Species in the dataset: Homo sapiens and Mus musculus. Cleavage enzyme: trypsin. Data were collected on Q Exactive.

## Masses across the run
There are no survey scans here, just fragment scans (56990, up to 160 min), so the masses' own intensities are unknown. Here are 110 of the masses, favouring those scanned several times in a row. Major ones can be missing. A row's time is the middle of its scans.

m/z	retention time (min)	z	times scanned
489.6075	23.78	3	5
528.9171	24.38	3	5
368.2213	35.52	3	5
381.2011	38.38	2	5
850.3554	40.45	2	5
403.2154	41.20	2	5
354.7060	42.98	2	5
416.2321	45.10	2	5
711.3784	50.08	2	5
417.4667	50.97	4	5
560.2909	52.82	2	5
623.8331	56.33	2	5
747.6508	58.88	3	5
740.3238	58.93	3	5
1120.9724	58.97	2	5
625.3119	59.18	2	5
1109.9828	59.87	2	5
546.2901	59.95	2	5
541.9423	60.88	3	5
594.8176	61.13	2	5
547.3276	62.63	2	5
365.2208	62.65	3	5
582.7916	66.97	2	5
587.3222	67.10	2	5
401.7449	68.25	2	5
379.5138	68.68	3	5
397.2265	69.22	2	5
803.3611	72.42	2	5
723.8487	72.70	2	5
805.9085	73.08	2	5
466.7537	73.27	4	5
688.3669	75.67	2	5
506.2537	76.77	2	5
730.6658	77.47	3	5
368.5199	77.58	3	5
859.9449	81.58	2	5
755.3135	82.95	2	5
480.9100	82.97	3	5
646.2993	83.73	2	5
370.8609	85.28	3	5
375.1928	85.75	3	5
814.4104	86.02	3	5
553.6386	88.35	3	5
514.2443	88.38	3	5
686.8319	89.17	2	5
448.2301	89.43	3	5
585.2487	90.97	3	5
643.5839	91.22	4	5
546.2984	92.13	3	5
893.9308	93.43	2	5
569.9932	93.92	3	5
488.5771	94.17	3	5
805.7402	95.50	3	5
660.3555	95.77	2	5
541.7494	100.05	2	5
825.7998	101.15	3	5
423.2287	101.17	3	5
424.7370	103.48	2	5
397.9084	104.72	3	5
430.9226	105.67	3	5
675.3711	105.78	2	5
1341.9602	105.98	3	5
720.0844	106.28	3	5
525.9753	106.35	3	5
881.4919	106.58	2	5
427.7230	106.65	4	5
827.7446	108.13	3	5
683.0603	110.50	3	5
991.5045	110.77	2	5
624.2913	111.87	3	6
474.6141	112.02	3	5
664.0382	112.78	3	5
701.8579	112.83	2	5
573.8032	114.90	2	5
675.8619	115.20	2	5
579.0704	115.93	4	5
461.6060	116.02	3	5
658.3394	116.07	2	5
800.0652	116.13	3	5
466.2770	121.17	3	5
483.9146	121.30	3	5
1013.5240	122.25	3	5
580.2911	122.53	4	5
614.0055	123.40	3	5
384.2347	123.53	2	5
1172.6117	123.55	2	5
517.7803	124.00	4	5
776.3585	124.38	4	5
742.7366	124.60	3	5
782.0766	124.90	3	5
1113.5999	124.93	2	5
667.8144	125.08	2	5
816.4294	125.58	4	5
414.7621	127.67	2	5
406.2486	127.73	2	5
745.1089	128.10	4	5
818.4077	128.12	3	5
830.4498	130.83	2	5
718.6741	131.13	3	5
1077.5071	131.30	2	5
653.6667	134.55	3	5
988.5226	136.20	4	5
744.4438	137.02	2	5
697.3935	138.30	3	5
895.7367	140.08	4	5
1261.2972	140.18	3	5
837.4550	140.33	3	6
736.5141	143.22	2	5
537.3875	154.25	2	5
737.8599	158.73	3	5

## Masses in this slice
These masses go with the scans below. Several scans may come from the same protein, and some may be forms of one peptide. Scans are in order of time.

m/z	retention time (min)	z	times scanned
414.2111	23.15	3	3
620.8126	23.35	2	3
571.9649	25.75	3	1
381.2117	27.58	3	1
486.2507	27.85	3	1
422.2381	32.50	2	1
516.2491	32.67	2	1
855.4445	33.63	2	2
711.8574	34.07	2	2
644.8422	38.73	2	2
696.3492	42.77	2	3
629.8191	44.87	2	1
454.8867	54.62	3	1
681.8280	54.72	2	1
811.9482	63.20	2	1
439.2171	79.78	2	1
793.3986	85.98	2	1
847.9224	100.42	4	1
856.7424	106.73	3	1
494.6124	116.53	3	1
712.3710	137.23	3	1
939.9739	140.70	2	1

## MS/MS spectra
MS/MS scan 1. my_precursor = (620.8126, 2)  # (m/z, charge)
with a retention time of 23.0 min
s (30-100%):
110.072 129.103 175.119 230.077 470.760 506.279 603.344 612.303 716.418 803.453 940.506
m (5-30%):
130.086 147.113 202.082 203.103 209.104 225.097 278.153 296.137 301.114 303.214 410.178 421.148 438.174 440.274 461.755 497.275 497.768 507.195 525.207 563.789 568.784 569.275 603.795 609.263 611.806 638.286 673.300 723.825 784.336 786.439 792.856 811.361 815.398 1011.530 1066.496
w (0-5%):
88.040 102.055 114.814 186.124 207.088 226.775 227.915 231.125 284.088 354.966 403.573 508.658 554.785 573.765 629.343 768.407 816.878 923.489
Proposed peptide: NDAHSLYHKR
Confidence: confident
Lower-ranked matches: nothing close
From: Spermatogenesis-associated protein 2 (SPATA2, Q9UM82)
What each peak is: y1 +R = 175.12, y2 +K = 303.21, y3 +H = 440.27, y4 +Y = 603.34, y5 +L = 716.42, y6 +S = 803.45, y7 +H = 940.51, y7 2+ = 470.76, y8 +A = 1011.53, y8 2+ = 506.28, y9 2+ +D = 563.79, b2 +ND = 230.08, b3 +A = 301.11, b4 +H = 438.17, b5 +S = 525.21, b6 +L = 638.29, b9 +YHK = 1066.50, y6-NH3 = 786.44, y7-NH3 = 923.49, y7-H2O 2+ = 461.76, y8-H2O 2+ = 497.28, y8-NH3 2+ = 497.77, y9-H2O 2+ = 554.79, b3-NH3 = 284.09, b4-NH3 = 421.15, b5-H2O = 507.20, b7-NH3 = 784.34, a2 = 202.08, a4 = 410.18, parent-H2O 2+ = 611.81, parent-NH3 2+ = 612.30, int(HS-H2O) = 207.09, int(AH) = 209.10, int(HS) = 225.10, int(AHS) = 296.14, imm D = 88.04, imm H = 110.07

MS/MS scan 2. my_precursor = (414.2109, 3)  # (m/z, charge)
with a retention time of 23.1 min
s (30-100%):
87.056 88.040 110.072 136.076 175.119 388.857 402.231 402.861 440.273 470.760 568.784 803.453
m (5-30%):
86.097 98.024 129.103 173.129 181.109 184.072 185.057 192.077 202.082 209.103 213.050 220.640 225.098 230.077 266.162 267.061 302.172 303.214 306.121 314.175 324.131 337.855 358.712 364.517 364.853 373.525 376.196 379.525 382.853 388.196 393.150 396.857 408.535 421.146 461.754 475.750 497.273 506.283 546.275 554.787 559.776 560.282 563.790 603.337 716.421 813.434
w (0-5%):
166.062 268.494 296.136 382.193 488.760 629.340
Same neutral mass as scan 1, at another charge and at about the same time. Recurring here: scan 1's y2, y3, y4, y5, y6, y7 2+, y8 2+ and y9 2+.
Proposed peptide: NDAHSLYHKR
Confidence: confident
Lower-ranked matches: nothing close
From: Spermatogenesis-associated protein 2 (SPATA2, Q9UM82)
What each peak is: y1 +R = 175.12, y2 +K = 303.21, y3 +H = 440.27, y3 2+ = 220.64, y4 +Y = 603.34, y4 2+ = 302.17, y5 +L = 716.42, y5 2+ = 358.71, y6 +S = 803.45, y6 2+ = 402.23, y7 2+ +H = 470.76, y7 3+ = 314.18, y8 2+ +A = 506.28, y8 3+ = 337.86, y9 2+ +D = 563.79, y9 3+ = 376.20, b2 +ND = 230.08, y7-H2O 2+ = 461.75, y8-H2O 2+ = 497.27, y9-H2O 2+ = 554.79, b2-NH3 = 213.05, b4-NH3 = 421.15, a1 = 87.06, a2 = 202.08, parent-NH3 3+ = 408.54, int(AH-CO) = 181.11, int(AH) = 209.10, int(HS) = 225.10, int(HK) = 266.16, int(AHS) = 296.14, int(DAH) = 324.13, imm L/I = 86.10, imm D = 88.04, imm H = 110.07, imm Y = 136.08

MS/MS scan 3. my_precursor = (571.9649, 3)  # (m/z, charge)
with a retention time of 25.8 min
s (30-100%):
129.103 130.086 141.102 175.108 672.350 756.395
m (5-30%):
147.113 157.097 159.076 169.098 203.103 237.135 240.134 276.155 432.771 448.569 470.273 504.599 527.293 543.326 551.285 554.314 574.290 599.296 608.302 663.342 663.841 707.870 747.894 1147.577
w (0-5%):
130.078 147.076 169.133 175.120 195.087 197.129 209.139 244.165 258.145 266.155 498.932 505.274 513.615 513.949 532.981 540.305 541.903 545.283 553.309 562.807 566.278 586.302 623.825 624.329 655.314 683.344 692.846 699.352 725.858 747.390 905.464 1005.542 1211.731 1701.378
Proposed peptide: TTPAPVNQTDREKEK
Confidence: confident
Lower-ranked matches: nothing close
From: Neuron navigator 1 (NAV1, Q8NEY1)
What each peak is: y1 +K = 147.11, y2 +E = 276.16, y7 = 905.46, y9 +NQ = 1147.58, y9 2+ = 574.29, y10 2+ +V = 623.83, y11 2+ +P = 672.35, y12 2+ +A = 707.87, y13 2+ +P = 756.40, y13 3+ = 504.60, b2 +TT = 203.10, y1-H2O = 129.10, y1-NH3 = 130.09, y2-H2O = 258.15, y11-NH3 2+ = 663.84, y12-NH3 2+ = 699.35, y13-H2O 2+ = 747.39, b7-H2O = 663.34, a2 = 175.11, int(PA-CO) = 141.10, int(PA) = 169.10, int(PV-CO) = 169.13, int(PV) = 197.13, y10 2+ isotope = 624.33, y13-H2O 2+ isotope = 747.89

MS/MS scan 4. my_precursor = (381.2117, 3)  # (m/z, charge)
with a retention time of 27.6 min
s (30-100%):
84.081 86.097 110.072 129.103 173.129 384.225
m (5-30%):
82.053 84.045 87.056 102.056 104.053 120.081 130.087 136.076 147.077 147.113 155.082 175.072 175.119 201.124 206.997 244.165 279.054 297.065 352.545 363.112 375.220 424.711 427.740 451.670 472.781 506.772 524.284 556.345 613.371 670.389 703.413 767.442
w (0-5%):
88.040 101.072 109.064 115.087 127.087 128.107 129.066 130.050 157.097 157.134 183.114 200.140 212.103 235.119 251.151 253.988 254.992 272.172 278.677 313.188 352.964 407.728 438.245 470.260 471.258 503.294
Proposed peptide: SLSSPGGPSKPK
Confidence: confident
Lower-ranked matches: nothing close
From: Tether containing UBX domain for GLUT4 (ASPSCR1, Q9BZE9)
What each peak is: y1 +K = 147.11, y2 +P = 244.17, y5 +PSK = 556.35, y5 2+ = 278.68, y6 +G = 613.37, y7 +G = 670.39, y8 +P = 767.44, y8 2+ = 384.23, y9 2+ +S = 427.74, y10 2+ +S = 471.26, b2 +SL = 201.12, y1-H2O = 129.10, y1-NH3 = 130.09, y8-H2O 2+ = 375.22, b2-H2O = 183.11, a2 = 173.13, int(PG-CO) = 127.09, int(SS-CO) = 147.08, int(PG) = 155.08, int(SS) = 175.07, int(PGG) = 212.10, int(PSK) = 313.19, int(PGGPSK) = 524.28, imm K-NH3 = 84.08, imm L/I = 86.10

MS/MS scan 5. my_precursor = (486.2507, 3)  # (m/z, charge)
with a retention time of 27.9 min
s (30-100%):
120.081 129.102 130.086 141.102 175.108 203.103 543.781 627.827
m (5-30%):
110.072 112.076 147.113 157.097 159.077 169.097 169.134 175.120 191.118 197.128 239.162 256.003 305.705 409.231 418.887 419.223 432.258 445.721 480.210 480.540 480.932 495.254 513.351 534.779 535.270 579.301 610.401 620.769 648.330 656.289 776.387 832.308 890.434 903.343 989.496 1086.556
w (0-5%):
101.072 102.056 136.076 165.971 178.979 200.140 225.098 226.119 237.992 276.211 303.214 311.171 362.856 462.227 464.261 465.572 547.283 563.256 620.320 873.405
Compared with scan 3, this peptide measures about 257.14 Da lighter. Recurring here: that scan's b2 and y1. Shifted by that mass, divided by the ion's charge: that scan's y7 to 648.33 (y5 here), y9 to 890.43 (y7 here), y9 2+ to 445.72 (y7 2+ here), y10 2+ to 495.25 (y8 2+ here), y11 2+ to 543.78 (y9 2+ here).
Proposed peptide: TTPAPVNQTDREK
Confidence: confident
Lower-ranked matches: nothing close
From: Neuron navigator 1 (NAV1, Q8NEY1)
What each peak is: y1 +K = 147.11, y3 +RE = 432.26, y4 +D = 547.28, y5 +T = 648.33, y6 +Q = 776.39, y7 +N = 890.43, y7 2+ = 445.72, y8 +V = 989.50, y8 2+ = 495.25, y9 +P = 1086.56, y9 2+ = 543.78, y10 2+ +A = 579.30, y11 2+ +P = 627.83, y11 3+ = 418.89, b2 +TT = 203.10, y1-H2O = 129.10, y1-NH3 = 130.09, y7-NH3 = 873.41, y9-H2O 2+ = 534.78, y9-NH3 2+ = 535.27, a2 = 175.11, int(PA-CO) = 141.10, int(PA) = 169.10, int(PV-CO) = 169.13, int(PV) = 197.13, int(PVN) = 311.17, imm Q = 101.07, imm E = 102.06, y11 3+ isotope = 419.22

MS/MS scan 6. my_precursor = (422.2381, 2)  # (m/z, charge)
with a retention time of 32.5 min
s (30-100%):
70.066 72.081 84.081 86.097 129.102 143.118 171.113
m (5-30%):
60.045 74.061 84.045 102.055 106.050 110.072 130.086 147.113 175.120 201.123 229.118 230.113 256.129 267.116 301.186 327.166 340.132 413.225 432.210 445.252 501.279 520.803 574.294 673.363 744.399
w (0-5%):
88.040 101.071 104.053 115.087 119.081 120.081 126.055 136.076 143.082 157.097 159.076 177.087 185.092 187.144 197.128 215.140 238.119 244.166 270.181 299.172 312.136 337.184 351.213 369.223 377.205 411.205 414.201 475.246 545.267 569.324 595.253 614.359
Proposed peptide: VAVEGNVR
Confidence: confident
Lower-ranked matches: nothing close
From: Rho guanine nucleotide exchange factor 16 (ARHGEF16, Q5VV41)
What each peak is: y1 +R = 175.12, y4 +GNV = 445.25, y5 +E = 574.29, y6 +V = 673.36, y6 2+ = 337.18, y7 +A = 744.40, b2 +VA = 171.11, b3 +V = 270.18, a2 = 143.12, imm V = 72.08, imm E-H2O = 84.05, imm E = 102.06

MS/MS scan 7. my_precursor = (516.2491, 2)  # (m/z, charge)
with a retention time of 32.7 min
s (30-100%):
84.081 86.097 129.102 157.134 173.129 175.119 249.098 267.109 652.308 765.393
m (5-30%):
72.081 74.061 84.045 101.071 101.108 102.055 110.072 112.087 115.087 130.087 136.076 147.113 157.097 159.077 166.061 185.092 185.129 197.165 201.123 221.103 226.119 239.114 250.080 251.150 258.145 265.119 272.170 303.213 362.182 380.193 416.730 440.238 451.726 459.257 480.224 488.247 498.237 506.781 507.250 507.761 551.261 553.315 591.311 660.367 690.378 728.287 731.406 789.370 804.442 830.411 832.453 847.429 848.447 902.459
Proposed peptide: EHLTASMSR
Confidence: confident
Lower-ranked matches: nothing close
From: Spermatogenesis-associated protein 2 (SPATA2, Q9UM82)
What each peak is: y1 +R = 175.12, y4 +SMS = 480.22, y5 +A = 551.26, y6 +T = 652.31, y7 +L = 765.39, y8 +H = 902.46, y8 2+ = 451.73, b2 +EH = 267.11, b3 +L = 380.19, b2-H2O = 249.10, b3-H2O = 362.18, a1 = 102.06, a2 = 239.11, parent-H2O 2+ = 507.25, int(AS) = 159.08, int(HL) = 251.15, imm T = 74.06, imm E-H2O = 84.05, imm L/I = 86.10, imm H = 110.07, imm R-NH3 = 112.09

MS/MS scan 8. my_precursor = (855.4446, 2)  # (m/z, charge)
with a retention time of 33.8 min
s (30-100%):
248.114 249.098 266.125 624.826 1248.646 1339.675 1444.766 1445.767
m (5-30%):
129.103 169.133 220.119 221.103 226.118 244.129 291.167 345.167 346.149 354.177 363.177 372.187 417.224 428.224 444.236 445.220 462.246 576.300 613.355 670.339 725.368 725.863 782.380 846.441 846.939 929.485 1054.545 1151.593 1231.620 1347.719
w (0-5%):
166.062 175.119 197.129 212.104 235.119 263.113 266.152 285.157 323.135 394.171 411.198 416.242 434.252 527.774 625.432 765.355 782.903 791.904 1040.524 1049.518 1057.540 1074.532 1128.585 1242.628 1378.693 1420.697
Proposed peptide: QHPVPPPAQNQNQVR
Confidence: probable
Lower-ranked matches: nothing close
From: Zyxin (ZYX, Q15942)
What each peak is: y1 +R = 175.12, y9 = 1054.55, y9 2+ = 527.77, y10 +P = 1151.59, y10 2+ = 576.30, y11 +P = 1248.65, y11 2+ = 624.83, y12 +V = 1347.72, y13 +P = 1444.77, b2 +QH = 266.13, b3 +P = 363.18, b4 +V = 462.25, y11-NH3 = 1231.62, y14-NH3 2+ = 782.90, b2-H2O = 248.11, b2-NH3 = 249.10, b3-H2O = 345.17, b3-NH3 = 346.15, b4-H2O = 444.24, b4-NH3 = 445.22, b10-NH3 = 1049.52, a4 = 434.25, parent-H2O 2+ = 846.44, parent-NH3 2+ = 846.94, int(PV-CO) = 169.13, int(PV) = 197.13, int(HP) = 235.12, int(PPA) = 266.15, int(PAQN) = 411.20, y13 isotope = 1445.77

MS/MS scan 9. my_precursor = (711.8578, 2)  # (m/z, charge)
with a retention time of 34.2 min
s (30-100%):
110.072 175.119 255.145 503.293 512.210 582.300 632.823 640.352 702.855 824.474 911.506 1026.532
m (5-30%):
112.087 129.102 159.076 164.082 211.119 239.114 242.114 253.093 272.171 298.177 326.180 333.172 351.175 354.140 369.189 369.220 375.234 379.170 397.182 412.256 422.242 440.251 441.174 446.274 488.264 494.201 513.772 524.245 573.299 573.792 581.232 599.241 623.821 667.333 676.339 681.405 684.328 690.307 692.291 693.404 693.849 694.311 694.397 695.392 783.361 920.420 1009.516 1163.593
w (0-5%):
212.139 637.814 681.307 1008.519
Proposed peptide: ASTHDSLAHGASLR
Confidence: confident
Lower-ranked matches: nothing close
From: Spermatogenesis-associated protein 2 (SPATA2, Q9UM82)
What each peak is: y1 +R = 175.12, y3 +SL = 375.23, y4 +A = 446.27, y5 +G = 503.29, y6 +H = 640.35, y8 +LA = 824.47, y9 +S = 911.51, y10 +D = 1026.53, y10 2+ = 513.77, y11 +H = 1163.59, y11 2+ = 582.30, y12 2+ +T = 632.82, y13 2+ +S = 676.34, b2 +AS = 159.08, b4 +TH = 397.18, b5 +D = 512.21, b6 +S = 599.24, b8 +LA = 783.36, b9 +H = 920.42, y10-H2O = 1008.52, y11-H2O 2+ = 573.30, y11-NH3 2+ = 573.79, y12-H2O 2+ = 623.82, y13-H2O 2+ = 667.33, b3-H2O = 242.11, b4-H2O = 379.17, b5-H2O = 494.20, b6-H2O = 581.23, b7-H2O = 694.31, a4 = 369.19, parent-H2O 2+ = 702.86, int(TH-CO) = 211.12, int(TH) = 239.11, int(HD) = 253.09, int(THD) = 354.14, int(STHD) = 441.17, imm H = 110.07, imm R-NH3 = 112.09

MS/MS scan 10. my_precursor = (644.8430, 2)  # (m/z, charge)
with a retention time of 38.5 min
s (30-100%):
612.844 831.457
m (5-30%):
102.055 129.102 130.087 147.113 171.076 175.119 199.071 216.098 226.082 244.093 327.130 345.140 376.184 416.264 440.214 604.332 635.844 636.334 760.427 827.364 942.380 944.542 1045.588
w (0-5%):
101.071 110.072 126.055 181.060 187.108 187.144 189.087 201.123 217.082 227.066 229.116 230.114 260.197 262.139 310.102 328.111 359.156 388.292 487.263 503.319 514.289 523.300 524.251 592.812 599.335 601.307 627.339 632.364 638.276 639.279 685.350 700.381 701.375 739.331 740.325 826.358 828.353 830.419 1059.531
Proposed peptide: NETIAQEDKIK
Confidence: confident
Lower-ranked matches: nothing close
From: Nuclear pore complex protein Nup133 (NUP133, Q8WUM0)
What each peak is: y1 +K = 147.11, y2 +I = 260.20, y3 +K = 388.29, y4 +D = 503.32, y5 +E = 632.36, y6 +Q = 760.43, y7 +A = 831.46, y8 +I = 944.54, y9 +T = 1045.59, y9 2+ = 523.30, b2 +NE = 244.09, b3 +T = 345.14, y1-H2O = 129.10, y1-NH3 = 130.09, y9-H2O 2+ = 514.29, b2-H2O = 226.08, b2-NH3 = 227.07, b3-H2O = 327.13, b3-NH3 = 328.11, b4-H2O = 440.21, a2 = 216.10, parent-NH3 2+ = 636.33, imm Q = 101.07, imm E = 102.06
Looks chimeric with: ESEDSTDFNDK, charge 2, m/z 643.76; its peaks: b2 = 217.08, y2 = 262.14, y3 = 376.18, y5 = 638.28, y6 = 739.33, y7 = 826.36

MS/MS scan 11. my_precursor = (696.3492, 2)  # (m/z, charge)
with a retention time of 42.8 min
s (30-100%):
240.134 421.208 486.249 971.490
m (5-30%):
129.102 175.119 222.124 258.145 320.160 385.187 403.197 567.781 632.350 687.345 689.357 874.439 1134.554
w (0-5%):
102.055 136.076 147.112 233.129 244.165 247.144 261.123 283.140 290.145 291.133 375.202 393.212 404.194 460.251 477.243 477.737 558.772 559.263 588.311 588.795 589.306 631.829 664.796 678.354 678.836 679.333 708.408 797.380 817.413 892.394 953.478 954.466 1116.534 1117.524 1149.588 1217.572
Proposed peptide: EKYPGQTQGLDR
Confidence: confident
Lower-ranked matches: nothing close
From: Spermatogenesis-associated protein 2 (SPATA2, Q9UM82)
What each peak is: y1 +R = 175.12, y2 +D = 290.15, y4 +GL = 460.25, y5 +Q = 588.31, y6 +T = 689.36, y7 +Q = 817.41, y8 +G = 874.44, y9 +P = 971.49, y9 2+ = 486.25, y10 +Y = 1134.55, y10 2+ = 567.78, y11 2+ +K = 631.83, b2 +EK = 258.15, b3 +Y = 421.21, b11 = 1217.57, y9-H2O = 953.48, y9-NH3 = 954.47, y9-H2O 2+ = 477.24, y9-NH3 2+ = 477.74, y10-H2O = 1116.53, y10-NH3 = 1117.52, y10-H2O 2+ = 558.77, y10-NH3 2+ = 559.26, b2-H2O = 240.13, b3-H2O = 403.20, a1 = 102.06, a3 = 393.21, parent-H2O 2+ = 687.35, int(YP-CO) = 233.13, int(YP) = 261.12, int(PGQ) = 283.14, imm Y = 136.08

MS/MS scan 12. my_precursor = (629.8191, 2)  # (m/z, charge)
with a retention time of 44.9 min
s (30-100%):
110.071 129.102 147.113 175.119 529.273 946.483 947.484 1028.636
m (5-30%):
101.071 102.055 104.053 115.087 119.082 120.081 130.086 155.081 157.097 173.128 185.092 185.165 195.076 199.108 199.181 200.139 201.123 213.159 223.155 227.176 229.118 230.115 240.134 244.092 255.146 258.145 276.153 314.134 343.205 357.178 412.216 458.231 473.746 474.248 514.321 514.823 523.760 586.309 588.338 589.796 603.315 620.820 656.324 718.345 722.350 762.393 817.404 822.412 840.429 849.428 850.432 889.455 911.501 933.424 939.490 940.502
Proposed peptide: SPEKDVPMVEK
Confidence: confident
Lower-ranked matches: nothing close
From: AP-3 complex subunit delta-1 (AP3D1, O14617)
What each peak is: y1 +K = 147.11, y2 +E = 276.15, y5 +PMV = 603.32, y7 +DV = 817.40, y10 2+ +PEK = 586.31, b2 +SP = 185.09, b3 +E = 314.13, b6 +KDV = 656.32, y1-H2O = 129.10, y1-NH3 = 130.09, y2-H2O = 258.15, a2 = 157.10, parent-H2O 2+ = 620.82, imm E = 102.06, imm M = 104.05

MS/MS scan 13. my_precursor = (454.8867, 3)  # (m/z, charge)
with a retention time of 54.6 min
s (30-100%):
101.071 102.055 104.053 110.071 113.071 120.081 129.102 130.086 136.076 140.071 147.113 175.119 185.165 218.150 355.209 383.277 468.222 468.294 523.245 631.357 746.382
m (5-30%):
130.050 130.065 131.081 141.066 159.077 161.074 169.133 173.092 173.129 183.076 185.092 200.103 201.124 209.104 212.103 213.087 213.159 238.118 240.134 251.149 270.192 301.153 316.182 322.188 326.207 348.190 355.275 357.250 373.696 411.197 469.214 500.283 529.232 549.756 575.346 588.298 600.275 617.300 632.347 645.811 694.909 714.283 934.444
Proposed peptide: QTAQGMDYLHAK
Confidence: confident
Lower-ranked matches: nothing close
From: Serine/threonine-protein kinase A-Raf (ARAF, P10398) (or a close relative)
What each peak is: y1 +K = 147.11, y2 +A = 218.15, y3 +H = 355.21, y4 +L = 468.29, y5 +Y = 631.36, y5 2+ = 316.18, y6 +D = 746.38, y6 2+ = 373.70, y8 +GM = 934.44, b3 +QTA = 301.15, y1-H2O = 129.10, y1-NH3 = 130.09, y2-NH3 = 201.12, y9-NH3 2+ = 523.25, b2-H2O = 212.10, b2-NH3 = 213.09, b4-H2O = 411.20, b5-H2O = 468.22, b7-H2O = 714.28, a1 = 101.07, int(TA) = 173.09, int(AQ) = 200.10, int(HA) = 209.10, int(LH) = 251.15, int(LHA) = 322.19, imm M = 104.05, imm H = 110.07, imm Y = 136.08

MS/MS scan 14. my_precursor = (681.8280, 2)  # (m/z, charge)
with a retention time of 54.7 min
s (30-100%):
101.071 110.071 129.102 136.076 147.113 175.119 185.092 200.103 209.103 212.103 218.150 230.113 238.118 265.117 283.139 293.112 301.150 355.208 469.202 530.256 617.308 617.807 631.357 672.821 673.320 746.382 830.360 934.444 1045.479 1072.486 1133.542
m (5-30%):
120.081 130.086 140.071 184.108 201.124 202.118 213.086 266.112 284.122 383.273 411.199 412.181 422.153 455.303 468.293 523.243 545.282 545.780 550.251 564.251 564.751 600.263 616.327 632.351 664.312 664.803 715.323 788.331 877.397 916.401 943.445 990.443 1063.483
The same neutral mass as scan 13, at another charge and at about the same time. Shared peaks include scan 13's b3, y1, y2, y3, y4, y5, y6 and y8.
Proposed peptide: QTAQGMDYLHAK
Confidence: confident
Lower-ranked matches: nothing close
From: Serine/threonine-protein kinase A-Raf (ARAF, P10398) (or a close relative)
What each peak is: y1 +K = 147.11, y2 +A = 218.15, y3 +H = 355.21, y4 +L = 468.29, y5 +Y = 631.36, y6 +D = 746.38, y8 +GM = 934.44, y10 +AQ = 1133.54, b2 +QT = 230.11, b3 +A = 301.15, y1-H2O = 129.10, y1-NH3 = 130.09, y2-NH3 = 201.12, y9-NH3 = 1045.48, y9-NH3 2+ = 523.24, b2-H2O = 212.10, b2-NH3 = 213.09, b3-H2O = 283.14, b3-NH3 = 284.12, b4-H2O = 411.20, b4-NH3 = 412.18, b5-NH3 = 469.20, b9-H2O = 990.44, b10-H2O 2+ = 564.25, b11-NH3 2+ = 600.26, a1 = 101.07, a2 = 202.12, parent-H2O 2+ = 672.82, parent-NH3 2+ = 673.32, int(AQ) = 200.10, int(HA) = 209.10, imm H = 110.07, imm Y = 136.08, b10-H2O 2+ isotope = 564.75

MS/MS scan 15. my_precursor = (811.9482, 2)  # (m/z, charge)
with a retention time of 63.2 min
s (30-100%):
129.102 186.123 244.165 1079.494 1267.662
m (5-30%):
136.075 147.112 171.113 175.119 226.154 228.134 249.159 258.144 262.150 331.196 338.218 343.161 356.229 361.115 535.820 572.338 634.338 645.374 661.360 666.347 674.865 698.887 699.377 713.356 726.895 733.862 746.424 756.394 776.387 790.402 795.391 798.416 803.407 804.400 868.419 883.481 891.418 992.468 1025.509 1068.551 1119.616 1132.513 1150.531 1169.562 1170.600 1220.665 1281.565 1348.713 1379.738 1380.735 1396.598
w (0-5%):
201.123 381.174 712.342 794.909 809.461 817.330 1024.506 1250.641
Proposed peptide: GLGKPGGQGDAIQLSPK
Confidence: confident
Lower-ranked matches: nothing close
From: Rho guanine nucleotide exchange factor 16 (ARHGEF16, Q5VV41)
What each peak is: y1 +K = 147.11, y2 +P = 244.17, y3 +S = 331.20, y5 +QL = 572.34, y12 = 1170.60, y13 +P = 1267.66, y13 2+ = 634.34, y15 2+ +GK = 726.90, b2 +GL = 171.11, b3 +G = 228.13, b4 +K = 356.23, b15 = 1379.74, y1-H2O = 129.10, y2-H2O = 226.15, y13-NH3 = 1250.64, b4-H2O = 338.22, b15 isotope = 1380.74
Looks chimeric with: LNDMASTDDGTLQSR, charge 2, m/z 812.37; its peaks: y1 = 175.12, y2 = 262.15, b3 = 343.16, y6 = 661.36, y7 = 776.39, y8 = 891.42, y9 = 992.47, y10 = 1079.49, y11 = 1150.53, y12 = 1281.57, y13 = 1396.60

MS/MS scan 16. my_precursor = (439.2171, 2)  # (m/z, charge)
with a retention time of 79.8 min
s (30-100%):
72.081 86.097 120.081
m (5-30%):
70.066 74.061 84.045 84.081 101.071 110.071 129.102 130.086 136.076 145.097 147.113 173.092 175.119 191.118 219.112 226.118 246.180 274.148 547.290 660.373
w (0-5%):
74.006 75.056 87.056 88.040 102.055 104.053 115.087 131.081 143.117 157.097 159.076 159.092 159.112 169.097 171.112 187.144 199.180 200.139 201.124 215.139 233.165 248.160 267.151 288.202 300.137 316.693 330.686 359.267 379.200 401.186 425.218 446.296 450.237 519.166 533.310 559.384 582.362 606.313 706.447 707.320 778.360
Proposed peptide: unknown

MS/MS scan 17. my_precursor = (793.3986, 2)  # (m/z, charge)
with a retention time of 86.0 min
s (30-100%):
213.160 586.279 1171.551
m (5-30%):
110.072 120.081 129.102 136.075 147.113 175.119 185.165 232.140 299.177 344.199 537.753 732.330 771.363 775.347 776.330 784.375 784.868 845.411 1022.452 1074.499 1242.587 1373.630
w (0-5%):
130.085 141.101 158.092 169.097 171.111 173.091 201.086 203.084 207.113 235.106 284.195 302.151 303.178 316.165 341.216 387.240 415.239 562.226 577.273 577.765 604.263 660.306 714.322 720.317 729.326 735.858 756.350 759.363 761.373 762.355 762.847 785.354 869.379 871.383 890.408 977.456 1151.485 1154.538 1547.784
Proposed peptide: VLMAPPSMVNNEQR
Confidence: confident
Lower-ranked matches: nothing close
From: Exportin-4 (XPO4, Q9C0E2)
What each peak is: y1 +R = 175.12, y2 +Q = 303.18, y5 +NNE = 660.31, y7 +MV = 890.41, y9 +PS = 1074.50, y9 2+ = 537.75, y10 +P = 1171.55, y10 2+ = 586.28, y11 +A = 1242.59, y12 +M = 1373.63, b2 +VL = 213.16, b3 +M = 344.20, b4 +A = 415.24, y1-NH3 = 158.09, y10-H2O 2+ = 577.27, y10-NH3 2+ = 577.77, a2 = 185.17, a4 = 387.24, int(AP-CO) = 141.10, int(AP) = 169.10, int(MA) = 203.08

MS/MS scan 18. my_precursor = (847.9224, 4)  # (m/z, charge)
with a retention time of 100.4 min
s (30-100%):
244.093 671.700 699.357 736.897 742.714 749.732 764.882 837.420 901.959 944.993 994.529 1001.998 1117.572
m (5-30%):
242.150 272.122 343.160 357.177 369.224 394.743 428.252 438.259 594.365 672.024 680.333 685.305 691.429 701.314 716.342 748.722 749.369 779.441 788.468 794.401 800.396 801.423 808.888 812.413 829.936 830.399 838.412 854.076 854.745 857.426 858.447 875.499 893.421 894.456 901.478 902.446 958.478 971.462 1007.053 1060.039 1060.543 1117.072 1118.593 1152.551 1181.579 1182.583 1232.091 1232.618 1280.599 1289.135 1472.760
Proposed peptide: IADGVNEINTENMVSSIEPEKQDSPPPKPPR
Confidence: confident
Lower-ranked matches: nothing close
From: Tyrosine-protein phosphatase non-receptor type 12 (PTPN12, Q05209)
What each peak is: y3 +PPR = 369.22, y5 +PK = 594.37, y6 +P = 691.43, y7 +P = 788.47, y7 2+ = 394.74, y8 +S = 875.50, y8 2+ = 438.26, y10 +QD = 1118.59, y13 +PEK = 1472.76, y13 2+ = 736.90, y14 2+ +E = 801.42, y16 2+ +SI = 901.48, y17 2+ +S = 944.99, y18 2+ +V = 994.53, y19 2+ +M = 1060.04, y20 2+ +N = 1117.07, y21 2+ +E = 1181.58, y22 2+ +T = 1232.09, y23 2+ +N = 1289.14, b4 = 357.18, b8 = 812.41, y23-NH3 2+ = 1280.60, b8-H2O = 794.40, int(ADG) = 244.09, int(DGV) = 272.12, int(VNE) = 343.16, y19 2+ isotope = 1060.54, y20 2+ isotope = 1117.57

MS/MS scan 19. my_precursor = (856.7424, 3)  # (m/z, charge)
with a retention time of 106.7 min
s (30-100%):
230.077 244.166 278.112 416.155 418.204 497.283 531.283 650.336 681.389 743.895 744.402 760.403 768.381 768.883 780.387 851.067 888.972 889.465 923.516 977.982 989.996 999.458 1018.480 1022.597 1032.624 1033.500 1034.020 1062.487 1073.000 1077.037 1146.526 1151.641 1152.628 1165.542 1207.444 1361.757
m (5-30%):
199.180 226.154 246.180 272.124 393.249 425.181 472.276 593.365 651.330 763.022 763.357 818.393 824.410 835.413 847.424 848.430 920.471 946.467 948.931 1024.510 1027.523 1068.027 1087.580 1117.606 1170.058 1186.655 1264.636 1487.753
Proposed peptide: DNWSSSDGKDDPIEVSKDSIFVK
Confidence: confident
Lower-ranked matches: nothing close
From: Nuclear pore complex protein Nup133 (NUP133, Q8WUM0)
What each peak is: y2 +VK = 246.18, y3 +F = 393.25, y5 +SI = 593.37, y8 +SKD = 923.52, y9 +V = 1022.60, y10 +E = 1151.64, y12 +PI = 1361.76, y12 2+ = 681.39, y16 2+ = 888.97, y17 2+ +D = 946.47, y18 2+ +S = 990.00, y19 2+ +S = 1033.50, y20 2+ +S = 1077.04, y21 2+ +W = 1170.06, y21 3+ = 780.39, y22 3+ +N = 818.39, b2 +DN = 230.08, b3 +W = 416.16, b11 = 1207.44, y19-H2O 2+ = 1024.51, y20-H2O 2+ = 1068.03, parent-NH3 3+ = 851.07

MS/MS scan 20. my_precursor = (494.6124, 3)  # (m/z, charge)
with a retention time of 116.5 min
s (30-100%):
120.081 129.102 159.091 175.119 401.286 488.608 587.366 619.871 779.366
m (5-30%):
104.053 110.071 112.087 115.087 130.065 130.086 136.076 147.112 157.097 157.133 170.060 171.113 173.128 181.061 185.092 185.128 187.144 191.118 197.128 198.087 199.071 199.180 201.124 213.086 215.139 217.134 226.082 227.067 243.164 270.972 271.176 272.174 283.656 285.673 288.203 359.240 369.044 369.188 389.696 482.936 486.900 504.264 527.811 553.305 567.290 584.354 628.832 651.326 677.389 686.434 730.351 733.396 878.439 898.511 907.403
Proposed peptide: QDALRPDVWLLR
Confidence: confident
Lower-ranked matches: nothing close
From: Spermatogenesis-associated protein 2 (SPATA2, Q9UM82)
What each peak is: y1 +R = 175.12, y2 +L = 288.20, y3 +L = 401.29, y4 +W = 587.37, y5 +V = 686.43, y7 +PD = 898.51, y8 2+ +R = 527.81, y9 2+ +L = 584.35, y10 2+ +A = 619.87, y11 2+ +D = 677.39, y2-NH3 = 271.18, y4-NH3 2+ = 285.67, b2-H2O = 226.08, b2-NH3 = 227.07, b5-NH3 = 567.29, b5-H2O 2+ = 283.66, b7-NH3 = 779.37, b7-H2O 2+ = 389.70, b8-NH3 = 878.44, parent-H2O 3+ = 488.61, int(AL-CO) = 157.13, int(PD-CO) = 185.09, int(AL) = 185.13, int(PD) = 213.09, int(RPD) = 369.19, imm R-NH3 = 112.09, imm W = 159.09

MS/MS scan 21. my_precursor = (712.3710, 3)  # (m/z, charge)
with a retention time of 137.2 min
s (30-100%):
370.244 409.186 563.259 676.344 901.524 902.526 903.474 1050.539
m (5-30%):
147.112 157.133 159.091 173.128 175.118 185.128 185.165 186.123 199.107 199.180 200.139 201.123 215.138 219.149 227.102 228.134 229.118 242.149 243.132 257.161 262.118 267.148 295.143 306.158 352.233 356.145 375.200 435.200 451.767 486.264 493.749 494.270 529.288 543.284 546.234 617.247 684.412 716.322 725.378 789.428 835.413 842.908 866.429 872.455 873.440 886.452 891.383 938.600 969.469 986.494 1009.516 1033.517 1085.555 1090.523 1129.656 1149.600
Proposed peptide: AGKIPEEFNVFNLIQEMR
Confidence: confident
Lower-ranked matches: nothing close
From: Tyrosine-protein phosphatase non-receptor type 12 (PTPN12, Q05209)
What each peak is: y1 +R = 175.12, y2 +M = 306.16, y3 +E = 435.20, y4 +Q = 563.26, y5 +I = 676.34, y6 +L = 789.43, y7 +N = 903.47, y8 +F = 1050.54, y9 +V = 1149.60, b3 +AGK = 257.16, b4 +I = 370.24, b7 +PEE = 725.38, b8 +F = 872.46, b9 +N = 986.49, b9 2+ = 493.75, b10 +V = 1085.56, b10 2+ = 543.28, y4-NH3 = 546.23, y7-NH3 = 886.45, y8-NH3 = 1033.52, b4-H2O = 352.23, b9-NH3 = 969.47, int(GK) = 186.12, int(PE-CO) = 199.11, int(NL-CO) = 200.14, int(PE) = 227.10, int(NL) = 228.13, int(IQ) = 242.15, int(FN) = 262.12, int(PEE) = 356.15, int(FNL) = 375.20, int(PEEFNV) = 716.32

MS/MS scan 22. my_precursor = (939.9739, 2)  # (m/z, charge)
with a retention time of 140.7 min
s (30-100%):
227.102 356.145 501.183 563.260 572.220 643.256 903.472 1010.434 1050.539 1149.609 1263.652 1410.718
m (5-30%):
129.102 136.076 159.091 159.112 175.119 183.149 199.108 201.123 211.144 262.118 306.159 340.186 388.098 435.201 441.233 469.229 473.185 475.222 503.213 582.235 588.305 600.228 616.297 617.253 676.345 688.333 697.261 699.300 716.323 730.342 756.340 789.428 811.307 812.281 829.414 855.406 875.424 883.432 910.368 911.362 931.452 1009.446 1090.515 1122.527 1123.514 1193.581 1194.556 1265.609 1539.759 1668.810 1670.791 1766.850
Relative to scan 21, the neutral mass is about 256.16 Da lighter. Recurring here: scan 21's y2, y3, y4, y5, y6, y7, y8 and y9. Moved by the same mass: scan 21's b7 to 469.23 (b4 here), b8 to 616.30 (b5 here), b9 to 730.34 (b6 here), b10 to 829.41 (b7 here).
Proposed peptide: IPEEFNVFNLIQEMR
Confidence: confident
Lower-ranked matches: nothing close
From: Tyrosine-protein phosphatase non-receptor type 12 (PTPN12, Q05209)
What each peak is: y1 +R = 175.12, y2 +M = 306.16, y3 +E = 435.20, y4 +Q = 563.26, y5 +I = 676.35, y6 +L = 789.43, y7 +N = 903.47, y8 +F = 1050.54, y9 +V = 1149.61, y10 +N = 1263.65, y11 +F = 1410.72, y12 +E = 1539.76, y13 +E = 1668.81, y14 2+ +P = 883.43, b2 +IP = 211.14, b3 +E = 340.19, b4 +E = 469.23, b5 +F = 616.30, b6 +N = 730.34, b7 +V = 829.41, b9 +FN = 1090.52, a2 = 183.15, a4 = 441.23, a5 = 588.31, parent-NH3 2+ = 931.45, int(PE-CO) = 199.11, int(PE) = 227.10, int(FN) = 262.12, int(PEE) = 356.15, int(PEEF) = 503.21, int(PEEFN) = 617.25, int(PEEFNV) = 716.32

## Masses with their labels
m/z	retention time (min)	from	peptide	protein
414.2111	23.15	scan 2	NDAHSLYHKR	SPATA2
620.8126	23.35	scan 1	NDAHSLYHKR	SPATA2
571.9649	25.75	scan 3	TTPAPVNQTDREKEK	NAV1
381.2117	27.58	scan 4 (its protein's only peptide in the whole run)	SLSSPGGPSKPK	ASPSCR1 (rests on one peptide)
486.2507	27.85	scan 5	TTPAPVNQTDREK	NAV1
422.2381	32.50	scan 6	VAVEGNVR	ARHGEF16
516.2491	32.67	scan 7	EHLTASMSR	SPATA2
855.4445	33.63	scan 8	QHPVPPPAQNQNQVR	ZYX
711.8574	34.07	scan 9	ASTHDSLAHGASLR	SPATA2
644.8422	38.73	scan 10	NETIAQEDKIK	NUP133
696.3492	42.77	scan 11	EKYPGQTQGLDR	SPATA2
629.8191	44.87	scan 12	SPEKDVPMVEK	AP3D1
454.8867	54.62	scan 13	QTAQGMDYLHAK	ARAF (or a close relative)
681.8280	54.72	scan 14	QTAQGMDYLHAK	ARAF (or a close relative)
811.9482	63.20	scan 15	GLGKPGGQGDAIQLSPK	ARHGEF16
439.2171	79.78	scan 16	unassigned	-
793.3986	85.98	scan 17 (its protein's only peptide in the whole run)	VLMAPPSMVNNEQR	XPO4 (rests on one peptide)
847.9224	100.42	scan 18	IADGVNEINTENMVSSIEPEKQDSPPPKPPR	PTPN12
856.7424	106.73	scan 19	DNWSSSDGKDDPIEVSKDSIFVK	NUP133
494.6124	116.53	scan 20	QDALRPDVWLLR	SPATA2
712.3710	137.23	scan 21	AGKIPEEFNVFNLIQEMR	PTPN12
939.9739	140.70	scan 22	IPEEFNVFNLIQEMR	PTPN12

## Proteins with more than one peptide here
- Scans 1, 2, 7, 9, 11 and 20: 5 peptides of Spermatogenesis-associated protein 2 (SPATA2, Q9UM82). These scans cover residues 219-227, 350-371 and 417-442 of its 520 residues.
- Scans 3 and 5: 2 peptides of Neuron navigator 1 (NAV1, Q8NEY1). These scans cover residues 726-740 of its 1877 residues.
- Scans 6 and 15: 2 peptides of Rho guanine nucleotide exchange factor 16 (ARHGEF16, Q5VV41). These scans cover residues 160-176 and 691-698 of its 709 residues.
- Scans 10 and 19: 2 peptides of Nuclear pore complex protein Nup133 (NUP133, Q8WUM0). These scans cover residues 510-520 and 1081-1103 of its 1156 residues.
- Scans 18, 21 and 22: 3 peptides of Tyrosine-protein phosphatase non-receptor type 12 (PTPN12, Q05209). These scans cover residues 253-270 and 309-339 of its 780 residues.